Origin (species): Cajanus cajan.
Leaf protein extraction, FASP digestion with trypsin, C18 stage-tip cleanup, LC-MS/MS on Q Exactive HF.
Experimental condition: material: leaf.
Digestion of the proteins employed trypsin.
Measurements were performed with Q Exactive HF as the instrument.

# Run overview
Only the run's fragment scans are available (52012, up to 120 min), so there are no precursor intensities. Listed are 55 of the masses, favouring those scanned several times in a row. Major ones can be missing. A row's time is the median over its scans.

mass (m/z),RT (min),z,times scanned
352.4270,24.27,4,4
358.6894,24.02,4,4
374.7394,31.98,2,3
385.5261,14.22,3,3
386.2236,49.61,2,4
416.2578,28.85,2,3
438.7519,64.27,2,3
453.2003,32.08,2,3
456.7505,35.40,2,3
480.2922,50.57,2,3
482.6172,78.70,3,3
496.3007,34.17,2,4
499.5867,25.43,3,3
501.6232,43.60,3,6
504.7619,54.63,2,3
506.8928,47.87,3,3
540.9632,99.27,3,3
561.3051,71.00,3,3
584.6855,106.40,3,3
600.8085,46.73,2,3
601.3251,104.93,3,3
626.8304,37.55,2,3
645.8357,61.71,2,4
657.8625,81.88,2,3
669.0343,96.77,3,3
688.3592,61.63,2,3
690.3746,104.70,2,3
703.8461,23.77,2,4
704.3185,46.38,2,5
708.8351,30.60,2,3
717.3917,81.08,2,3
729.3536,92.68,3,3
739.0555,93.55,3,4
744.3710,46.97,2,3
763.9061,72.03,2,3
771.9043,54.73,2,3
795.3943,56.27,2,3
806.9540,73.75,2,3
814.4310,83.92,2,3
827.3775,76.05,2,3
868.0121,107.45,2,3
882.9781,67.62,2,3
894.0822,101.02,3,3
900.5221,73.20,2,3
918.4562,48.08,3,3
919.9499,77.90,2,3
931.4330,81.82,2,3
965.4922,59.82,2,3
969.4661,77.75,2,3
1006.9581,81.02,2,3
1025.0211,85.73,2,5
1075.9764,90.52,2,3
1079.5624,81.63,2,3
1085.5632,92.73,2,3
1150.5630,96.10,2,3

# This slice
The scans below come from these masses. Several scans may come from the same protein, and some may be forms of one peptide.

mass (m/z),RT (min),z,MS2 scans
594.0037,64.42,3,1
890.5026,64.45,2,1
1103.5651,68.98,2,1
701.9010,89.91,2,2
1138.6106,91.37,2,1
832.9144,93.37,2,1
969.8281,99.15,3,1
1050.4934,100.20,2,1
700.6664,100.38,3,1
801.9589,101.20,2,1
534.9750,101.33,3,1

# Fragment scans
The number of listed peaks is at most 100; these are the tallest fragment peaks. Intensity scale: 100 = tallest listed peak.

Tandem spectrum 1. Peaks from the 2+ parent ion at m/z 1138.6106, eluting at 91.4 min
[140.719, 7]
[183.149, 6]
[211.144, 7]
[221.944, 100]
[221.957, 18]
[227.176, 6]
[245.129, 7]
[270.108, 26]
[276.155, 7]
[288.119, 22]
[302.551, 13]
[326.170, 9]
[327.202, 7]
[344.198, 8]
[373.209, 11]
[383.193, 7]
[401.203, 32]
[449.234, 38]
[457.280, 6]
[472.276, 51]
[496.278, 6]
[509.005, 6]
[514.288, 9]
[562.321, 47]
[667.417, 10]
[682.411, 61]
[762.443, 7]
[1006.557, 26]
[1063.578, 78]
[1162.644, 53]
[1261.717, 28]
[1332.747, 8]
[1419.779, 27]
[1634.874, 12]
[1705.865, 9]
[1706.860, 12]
Sequence: ASEILQSQSAVVGPFTVIGSGTK - secure
Protein: Translation initiation factor eIF2B subunit epsilon (KK1_011030, A0A151TXI2)
Annotated peaks: 449.234: y5, 562.321: y6, 762.443: y8, 1006.557: y10, 1063.578: y11, 1162.644: y12, 1261.717: y13, 1332.747: y14, 1419.779: y15, 1634.874: y17, 288.119: b3, 401.203: b4, 514.288: b5, 270.108: b3-18, 383.193: b4-18, 496.278: b5-18, 373.209: a4, 227.176: internal IL, 245.129: internal PF, 327.202: internal AVVG

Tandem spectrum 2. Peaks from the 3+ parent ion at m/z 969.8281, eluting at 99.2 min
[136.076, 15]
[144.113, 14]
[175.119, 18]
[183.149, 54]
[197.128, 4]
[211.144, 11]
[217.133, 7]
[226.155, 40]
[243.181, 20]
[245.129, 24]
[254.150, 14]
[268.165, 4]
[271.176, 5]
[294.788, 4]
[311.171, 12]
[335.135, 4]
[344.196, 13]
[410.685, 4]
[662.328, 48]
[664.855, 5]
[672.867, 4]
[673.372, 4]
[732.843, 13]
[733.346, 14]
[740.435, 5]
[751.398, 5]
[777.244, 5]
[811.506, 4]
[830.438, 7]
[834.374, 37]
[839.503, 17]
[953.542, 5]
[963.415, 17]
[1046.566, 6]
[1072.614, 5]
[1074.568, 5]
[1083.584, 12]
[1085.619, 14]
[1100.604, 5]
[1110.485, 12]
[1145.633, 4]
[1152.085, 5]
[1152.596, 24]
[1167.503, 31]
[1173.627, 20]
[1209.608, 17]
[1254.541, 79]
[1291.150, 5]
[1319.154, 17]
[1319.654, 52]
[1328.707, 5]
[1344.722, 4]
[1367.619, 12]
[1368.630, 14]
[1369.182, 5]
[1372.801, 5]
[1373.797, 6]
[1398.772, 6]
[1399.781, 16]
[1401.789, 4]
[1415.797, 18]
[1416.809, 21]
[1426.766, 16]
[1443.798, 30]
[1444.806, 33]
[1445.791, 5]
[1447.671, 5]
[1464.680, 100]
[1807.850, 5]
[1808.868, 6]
Sequence: none found

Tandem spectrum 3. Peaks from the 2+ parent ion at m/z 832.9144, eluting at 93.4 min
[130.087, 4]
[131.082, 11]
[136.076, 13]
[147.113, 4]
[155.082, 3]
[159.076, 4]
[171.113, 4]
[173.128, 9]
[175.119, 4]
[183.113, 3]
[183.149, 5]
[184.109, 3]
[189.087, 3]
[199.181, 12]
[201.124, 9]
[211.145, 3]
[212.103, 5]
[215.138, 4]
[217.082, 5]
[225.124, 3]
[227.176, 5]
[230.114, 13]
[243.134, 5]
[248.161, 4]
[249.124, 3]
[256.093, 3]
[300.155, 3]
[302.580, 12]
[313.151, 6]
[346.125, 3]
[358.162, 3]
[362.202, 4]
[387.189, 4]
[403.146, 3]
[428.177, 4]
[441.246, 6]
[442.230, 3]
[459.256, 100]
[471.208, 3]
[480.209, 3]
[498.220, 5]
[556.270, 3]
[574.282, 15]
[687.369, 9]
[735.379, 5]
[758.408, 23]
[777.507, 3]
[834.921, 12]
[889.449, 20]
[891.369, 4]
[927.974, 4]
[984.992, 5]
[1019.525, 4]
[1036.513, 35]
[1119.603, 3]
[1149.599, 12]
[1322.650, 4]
Sequence: LGTDELFMAIDPNTK - secure
Protein: Translation initiation factor eIF2B subunit epsilon (KK1_011030, A0A151TXI2)
Annotated peaks: 147.113: y1, 248.161: y2, 362.202: y3, 459.256: y4, 574.282: y5, 687.369: y6, 758.408: y7, 889.449: y8, 1036.513: y9, 1149.599: y10, 171.113: b2, 387.189: b4, 130.087: y1-17, 441.246: y4-18, 442.230: y4-17, 556.270: y5-18, 498.220: b5-18, 131.082: internal GT-28, 159.076: internal GT, 184.109: internal PN-28, 189.087: internal TD-28, 212.103: internal PN, 215.138: internal EL-28, 217.082: internal TD, 225.124: internal EL-18, 243.134: internal EL, 300.155: internal AID, 313.151: internal PNT, 346.125: internal TDE, 358.162: internal DEL, 403.146: internal GTDE, 428.177: internal DPNT

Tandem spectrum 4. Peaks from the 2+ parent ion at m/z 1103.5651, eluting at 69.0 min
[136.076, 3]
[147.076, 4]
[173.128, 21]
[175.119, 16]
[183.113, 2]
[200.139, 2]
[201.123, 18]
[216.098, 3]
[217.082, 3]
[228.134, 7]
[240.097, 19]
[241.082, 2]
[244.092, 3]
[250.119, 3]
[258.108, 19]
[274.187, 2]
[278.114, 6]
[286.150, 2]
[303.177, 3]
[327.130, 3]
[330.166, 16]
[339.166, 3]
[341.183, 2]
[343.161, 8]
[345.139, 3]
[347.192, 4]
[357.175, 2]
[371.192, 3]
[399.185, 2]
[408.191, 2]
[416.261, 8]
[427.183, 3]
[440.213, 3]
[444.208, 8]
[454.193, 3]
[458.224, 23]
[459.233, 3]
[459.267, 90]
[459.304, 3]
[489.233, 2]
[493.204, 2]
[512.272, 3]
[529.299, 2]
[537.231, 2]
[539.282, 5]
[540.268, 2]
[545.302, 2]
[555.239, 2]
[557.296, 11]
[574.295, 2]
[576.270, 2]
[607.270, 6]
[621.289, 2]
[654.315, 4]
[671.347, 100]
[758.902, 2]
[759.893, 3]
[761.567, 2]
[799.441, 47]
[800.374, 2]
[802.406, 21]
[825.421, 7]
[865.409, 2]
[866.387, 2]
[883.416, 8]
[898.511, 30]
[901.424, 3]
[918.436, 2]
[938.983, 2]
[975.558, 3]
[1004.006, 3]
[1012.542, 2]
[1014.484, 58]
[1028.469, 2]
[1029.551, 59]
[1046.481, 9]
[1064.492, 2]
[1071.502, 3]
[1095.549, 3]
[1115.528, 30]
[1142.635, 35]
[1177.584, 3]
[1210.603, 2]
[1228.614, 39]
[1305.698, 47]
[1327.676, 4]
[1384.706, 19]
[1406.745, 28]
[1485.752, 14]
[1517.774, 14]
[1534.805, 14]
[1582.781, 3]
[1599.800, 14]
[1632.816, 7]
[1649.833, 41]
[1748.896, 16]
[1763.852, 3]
Sequence: SLEQVDQTYIMVKPDGVQR - secure
Protein: Nucleoside diphosphate kinase (KK1_011554, A0A151TE39)
Annotated peaks: 175.119: y1, 303.177: y2, 459.267: y4, 574.295: y5, 671.347: y6, 799.441: y7, 898.511: y8, 1029.551: y9, 1142.635: y10, 1305.698: y11, 1406.745: y12, 1534.805: y13, 1649.833: y14, 825.421: y14^2+, 1748.896: y15, 938.983: y16^2+, 201.123: b2, 330.166: b3, 458.224: b4, 557.296: b5, 800.374: b7, 901.424: b8, 1064.492: b9, 1177.584: b10, 1632.816: b14, 286.150: y2-17, 758.902: y13-18^2+, 183.113: b2-18, 440.213: b4-18, 539.282: b5-18, 540.268: b5-17, 654.315: b6-18, 883.416: b8-18, 1046.481: b9-18, 1517.774: b13-18, 173.128: a2, 529.299: a5, 200.139: internal QV-28, 216.098: internal DQ-28, 228.134: internal QV, 240.097: internal EQ-18, 244.092: internal DQ, 258.108: internal EQ, 327.130: internal DQT-18, 339.166: internal EQV-18, 341.183: internal KPD, 343.161: internal QVD, 345.139: internal DQT, 357.175: internal EQV, 371.192: internal LEQ, 444.208: internal VDQT, 136.076: imm. Y

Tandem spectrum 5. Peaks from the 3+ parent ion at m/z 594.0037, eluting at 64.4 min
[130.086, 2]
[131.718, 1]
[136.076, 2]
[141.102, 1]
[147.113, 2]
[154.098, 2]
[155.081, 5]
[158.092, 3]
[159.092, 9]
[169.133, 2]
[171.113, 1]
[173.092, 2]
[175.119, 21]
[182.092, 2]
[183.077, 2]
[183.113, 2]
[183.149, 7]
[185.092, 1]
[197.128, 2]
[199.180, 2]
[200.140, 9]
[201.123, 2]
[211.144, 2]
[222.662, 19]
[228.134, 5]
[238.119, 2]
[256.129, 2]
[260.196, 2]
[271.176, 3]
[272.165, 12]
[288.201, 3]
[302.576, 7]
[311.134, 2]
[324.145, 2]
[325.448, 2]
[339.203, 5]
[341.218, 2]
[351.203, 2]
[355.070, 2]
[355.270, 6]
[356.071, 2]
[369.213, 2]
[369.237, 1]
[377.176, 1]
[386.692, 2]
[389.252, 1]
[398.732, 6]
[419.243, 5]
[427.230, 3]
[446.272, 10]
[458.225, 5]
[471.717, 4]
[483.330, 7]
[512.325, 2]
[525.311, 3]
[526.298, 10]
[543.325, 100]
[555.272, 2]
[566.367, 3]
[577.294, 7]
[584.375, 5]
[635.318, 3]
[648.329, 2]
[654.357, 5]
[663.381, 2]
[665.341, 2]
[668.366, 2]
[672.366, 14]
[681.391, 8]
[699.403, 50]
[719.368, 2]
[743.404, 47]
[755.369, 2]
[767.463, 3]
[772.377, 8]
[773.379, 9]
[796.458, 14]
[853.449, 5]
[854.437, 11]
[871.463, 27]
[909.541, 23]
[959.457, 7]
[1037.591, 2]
Sequence: KLIGATDPLQAEPGTIR - secure
Protein: Nucleoside diphosphate kinase (KK1_011554, A0A151TE39)
Annotated peaks: 175.119: y1, 288.201: y2, 389.252: y3, 446.272: y4, 543.325: y5, 272.165: y5^2+, 672.366: y6, 743.404: y7, 871.463: y8, 355.270: b3, 483.330: b5, 584.375: b6, 699.403: b7, 796.458: b8, 398.732: b8^2+, 909.541: b9, 1037.591: b10, 158.092: y1-17, 271.176: y2-17, 525.311: y5-18, 526.298: y5-17, 654.357: y6-18, 853.449: y8-18, 854.437: y8-17, 427.230: y8-18^2+, 169.133: b3-18^2+, 566.367: b6-18, 681.391: b7-18, 155.081: internal PG, 171.113: internal IG, 173.092: internal AT, 183.149: internal PL-28, 211.144: internal PL, 238.119: internal PGT-18, 256.129: internal PGT, 339.203: internal PLQ, 369.213: internal PGTI

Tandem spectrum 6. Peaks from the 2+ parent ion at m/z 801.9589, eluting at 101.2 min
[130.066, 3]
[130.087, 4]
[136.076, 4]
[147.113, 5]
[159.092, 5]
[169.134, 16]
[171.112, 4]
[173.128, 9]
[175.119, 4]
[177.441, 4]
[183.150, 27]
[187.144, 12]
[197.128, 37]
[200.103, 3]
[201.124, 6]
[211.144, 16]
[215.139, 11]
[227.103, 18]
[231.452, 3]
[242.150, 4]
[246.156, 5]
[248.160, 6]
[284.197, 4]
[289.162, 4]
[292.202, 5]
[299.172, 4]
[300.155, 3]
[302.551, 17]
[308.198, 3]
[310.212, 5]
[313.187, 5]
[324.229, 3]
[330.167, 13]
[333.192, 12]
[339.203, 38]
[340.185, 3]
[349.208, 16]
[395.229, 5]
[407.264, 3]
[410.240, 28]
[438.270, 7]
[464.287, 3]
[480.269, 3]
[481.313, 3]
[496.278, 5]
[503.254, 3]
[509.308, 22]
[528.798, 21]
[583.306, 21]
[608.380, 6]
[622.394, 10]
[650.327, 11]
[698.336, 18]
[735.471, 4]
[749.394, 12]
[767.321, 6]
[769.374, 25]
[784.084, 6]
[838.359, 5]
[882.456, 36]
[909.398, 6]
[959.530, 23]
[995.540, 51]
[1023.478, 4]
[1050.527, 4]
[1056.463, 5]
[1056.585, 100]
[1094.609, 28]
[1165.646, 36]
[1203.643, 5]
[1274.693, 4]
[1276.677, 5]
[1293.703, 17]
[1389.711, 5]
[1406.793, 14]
Sequence: VPLQAVLLADSFTTK - secure
Protein: Translation initiation factor eIF2B subunit epsilon (KK1_011030, A0A151TXI2)
Annotated peaks: 147.113: y1, 248.160: y2, 349.208: y3, 496.278: y4, 583.306: y5, 698.336: y6, 769.374: y7, 882.456: y8, 995.540: y9, 1094.609: y10, 1165.646: y11, 1293.703: y12, 1406.793: y13, 197.128: b2, 310.212: b3, 438.270: b4, 509.308: b5, 608.380: b6, 130.087: y1-17, 1276.677: y12-17, 292.202: b3-18, 169.134: a2, 481.313: a5, 171.112: internal AV, 183.150: internal PL-28, 200.103: internal QA, 211.144: internal PL, 242.150: internal LQ, 284.197: internal AVL, 299.172: internal QAV, 300.155: internal LAD, 313.187: internal LQA, 339.203: internal PLQ, 410.240: internal PLQA, 622.394: internal PLQAVL

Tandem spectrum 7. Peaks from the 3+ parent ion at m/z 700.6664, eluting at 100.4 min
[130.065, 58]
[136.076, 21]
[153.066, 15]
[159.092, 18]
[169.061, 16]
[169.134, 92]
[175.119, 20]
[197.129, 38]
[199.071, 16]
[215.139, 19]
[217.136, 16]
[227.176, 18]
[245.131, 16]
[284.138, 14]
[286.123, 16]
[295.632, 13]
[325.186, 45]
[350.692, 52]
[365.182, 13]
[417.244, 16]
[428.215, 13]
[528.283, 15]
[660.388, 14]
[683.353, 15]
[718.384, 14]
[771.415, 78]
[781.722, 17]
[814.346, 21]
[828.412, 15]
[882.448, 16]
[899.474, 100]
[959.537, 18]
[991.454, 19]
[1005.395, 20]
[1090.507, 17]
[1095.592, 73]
Sequence: EGELC[+57.0215]EWTPVQAPWIRE - probable
Protein: Nucleoside diphosphate kinase (KK1_011554, A0A151TE39)
Annotated peaks: 417.244: y3, 350.692: y5^2+, 771.415: y6, 899.474: y7, 1095.592: y9, 1005.395: b8, 683.353: y5-17, 882.448: y7-17, 169.061: b2-18, 169.134: internal PV-28, 197.129: internal PV, 284.138: internal PW, 325.186: internal PVQ, 159.092: imm. W

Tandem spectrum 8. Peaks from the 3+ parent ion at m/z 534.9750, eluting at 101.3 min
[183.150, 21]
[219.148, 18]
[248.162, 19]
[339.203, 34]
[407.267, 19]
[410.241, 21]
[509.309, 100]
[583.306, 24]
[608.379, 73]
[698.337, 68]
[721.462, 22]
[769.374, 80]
The same neutral mass as scan 6, at another charge and at about the same time. The peaks in common include that scan's b5, b6, y2, y5, y6 and y7.
Sequence: VPLQAVLLADSFTTK - secure
Protein: Translation initiation factor eIF2B subunit epsilon (KK1_011030, A0A151TXI2)
Annotated peaks: 248.162: y2, 583.306: y5, 698.337: y6, 769.374: y7, 509.309: b5, 608.379: b6, 721.462: b7, 339.203: internal PLQ, 410.241: internal PLQA

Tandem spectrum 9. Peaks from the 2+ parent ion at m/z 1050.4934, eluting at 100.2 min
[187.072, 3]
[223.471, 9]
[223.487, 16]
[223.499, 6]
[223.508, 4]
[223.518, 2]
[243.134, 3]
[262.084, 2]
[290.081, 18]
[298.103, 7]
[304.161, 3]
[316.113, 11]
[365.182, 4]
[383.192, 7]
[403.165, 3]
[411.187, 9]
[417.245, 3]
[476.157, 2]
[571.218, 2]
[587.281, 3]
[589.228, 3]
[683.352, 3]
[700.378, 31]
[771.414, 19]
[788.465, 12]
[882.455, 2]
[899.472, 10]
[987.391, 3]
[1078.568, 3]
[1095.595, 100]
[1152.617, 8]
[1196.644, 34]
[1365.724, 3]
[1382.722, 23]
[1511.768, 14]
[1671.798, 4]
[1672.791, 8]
The same neutral mass as scan 7, in a different charge state and at about the same time. Recurring here: that scan's y3, y6, y7 and y9.
Sequence: EGELC[+57.0215]EWTPVQAPWIRE - secure
Protein: Nucleoside diphosphate kinase (KK1_011554, A0A151TE39)
Annotated peaks: 304.161: y2, 417.245: y3, 700.378: y5, 771.414: y6, 899.472: y7, 1095.595: y9, 1196.644: y10, 1382.722: y11, 1511.768: y12, 1671.798: y13, 187.072: b2, 316.113: b3, 589.228: b5, 683.352: y5-17, 882.455: y7-17, 1078.568: y9-17, 298.103: b3-18, 411.187: b4-18, 571.218: b5-18, 987.391: b8-18, 243.134: internal EL, 262.084: internal C[+57.0215]E-28, 290.081: internal C[+57.0215]E, 403.165: internal ELC[+57.0215], 476.157: internal C[+57.0215]EW, 1672.791: y13 isotope

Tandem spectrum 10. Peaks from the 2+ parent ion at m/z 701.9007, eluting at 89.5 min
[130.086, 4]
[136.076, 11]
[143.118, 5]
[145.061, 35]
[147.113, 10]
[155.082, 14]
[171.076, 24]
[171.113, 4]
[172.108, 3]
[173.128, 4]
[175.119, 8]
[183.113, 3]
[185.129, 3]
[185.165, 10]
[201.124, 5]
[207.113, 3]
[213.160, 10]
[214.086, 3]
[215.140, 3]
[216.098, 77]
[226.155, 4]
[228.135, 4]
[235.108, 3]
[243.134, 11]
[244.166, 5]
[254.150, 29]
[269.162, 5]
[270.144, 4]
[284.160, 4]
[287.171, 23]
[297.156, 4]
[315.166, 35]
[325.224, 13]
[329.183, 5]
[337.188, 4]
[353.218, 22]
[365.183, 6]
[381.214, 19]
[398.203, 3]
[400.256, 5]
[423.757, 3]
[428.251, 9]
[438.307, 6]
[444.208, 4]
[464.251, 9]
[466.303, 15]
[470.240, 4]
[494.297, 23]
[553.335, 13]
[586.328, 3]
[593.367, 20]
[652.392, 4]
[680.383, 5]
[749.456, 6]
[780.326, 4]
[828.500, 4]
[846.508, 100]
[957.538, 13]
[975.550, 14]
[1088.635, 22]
Sequence: SGAVLEPGVVLSFK - secure
Protein: Translation initiation factor eIF2B subunit epsilon (KK1_011030, A0A151TXI2)
Annotated peaks: 147.113: y1, 381.214: y3, 494.297: y4, 593.367: y5, 749.456: y7, 846.508: y8, 423.757: y8^2+, 975.550: y9, 1088.635: y10, 145.061: b2, 216.098: b3, 315.166: b4, 428.251: b5, 130.086: y1-17, 828.500: y8-18, 957.538: y9-18, 297.156: b4-18, 287.171: a4, 400.256: a5, 143.118: internal AV-28, 155.082: internal PG, 171.113: internal AV, 173.128: internal LS-28, 183.113: internal LS-18, 185.165: internal VL-28, 201.124: internal LS, 207.113: internal SF-28, 213.160: internal VL, 215.140: internal LE-28, 228.135: internal GAV, 235.108: internal SF, 243.134: internal LE, 254.150: internal PGV, 353.218: internal PGVV, 466.303: internal PGVVL, 553.335: internal PGVVLS

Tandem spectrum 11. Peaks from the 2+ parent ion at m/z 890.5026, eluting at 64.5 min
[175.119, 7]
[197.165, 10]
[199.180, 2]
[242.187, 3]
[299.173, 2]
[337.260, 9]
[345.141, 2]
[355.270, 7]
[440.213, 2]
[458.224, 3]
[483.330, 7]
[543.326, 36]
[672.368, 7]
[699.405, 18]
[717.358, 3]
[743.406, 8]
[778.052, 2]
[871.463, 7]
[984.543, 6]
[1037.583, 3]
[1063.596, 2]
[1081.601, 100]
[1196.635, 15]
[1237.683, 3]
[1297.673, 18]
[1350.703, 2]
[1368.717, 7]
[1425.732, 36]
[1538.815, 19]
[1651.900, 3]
The same neutral mass as scan 5, in a different charge state and at about the same time. Recurring here: that scan's b3, b5, b7, y1, y5, y6, y7 and y8.
Sequence: KLIGATDPLQAEPGTIR - secure
Protein: Nucleoside diphosphate kinase (KK1_011554, A0A151TE39)
Annotated peaks: 175.119: y1, 543.326: y5, 672.368: y6, 743.406: y7, 871.463: y8, 984.543: y9, 1081.601: y10, 1196.635: y11, 1297.673: y12, 1368.717: y13, 1425.732: y14, 1538.815: y15, 1651.900: y16, 242.187: b2, 355.270: b3, 483.330: b5, 699.405: b7, 1237.683: b12, 1063.596: y10-18, 1350.703: y13-18, 337.260: b3-18, 345.141: internal GATD

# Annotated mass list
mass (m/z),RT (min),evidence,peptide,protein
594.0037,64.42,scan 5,KLIGATDPLQAEPGTIR,Nucleoside diphosphate kinase (A0A151TE39)
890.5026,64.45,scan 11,KLIGATDPLQAEPGTIR,Nucleoside diphosphate kinase (A0A151TE39)
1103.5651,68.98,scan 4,SLEQVDQTYIMVKPDGVQR,Nucleoside diphosphate kinase (A0A151TE39)
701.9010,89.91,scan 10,SGAVLEPGVVLSFK,Translation initiation factor eIF2B subunit epsilon (A0A151TXI2)
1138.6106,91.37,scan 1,ASEILQSQSAVVGPFTVIGSGTK,Translation initiation factor eIF2B subunit epsilon (A0A151TXI2)
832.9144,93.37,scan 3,LGTDELFMAIDPNTK,Translation initiation factor eIF2B subunit epsilon (A0A151TXI2)
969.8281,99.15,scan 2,unlabelled,-
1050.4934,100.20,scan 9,EGELC[+57.0215]EWTPVQAPWIRE,Nucleoside diphosphate kinase (A0A151TE39)
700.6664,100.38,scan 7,EGELC[+57.0215]EWTPVQAPWIRE,Nucleoside diphosphate kinase (A0A151TE39)
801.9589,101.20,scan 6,VPLQAVLLADSFTTK,Translation initiation factor eIF2B subunit epsilon (A0A151TXI2)
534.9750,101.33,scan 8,VPLQAVLLADSFTTK,Translation initiation factor eIF2B subunit epsilon (A0A151TXI2)

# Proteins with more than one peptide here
- Scans 1, 3, 6, 8 and 10: 4 peptides of Translation initiation factor eIF2B subunit epsilon (KK1_011030, A0A151TXI2). These scans cover residues 21-35, 183-197, 331-353 and 407-420 of its 730 residues.
- Scans 4, 5, 7, 9 and 11: 3 peptides of Nucleoside diphosphate kinase (KK1_011554, A0A151TE39). These scans cover residues 76-94, 165-181 and 212-228 of its 228 residues.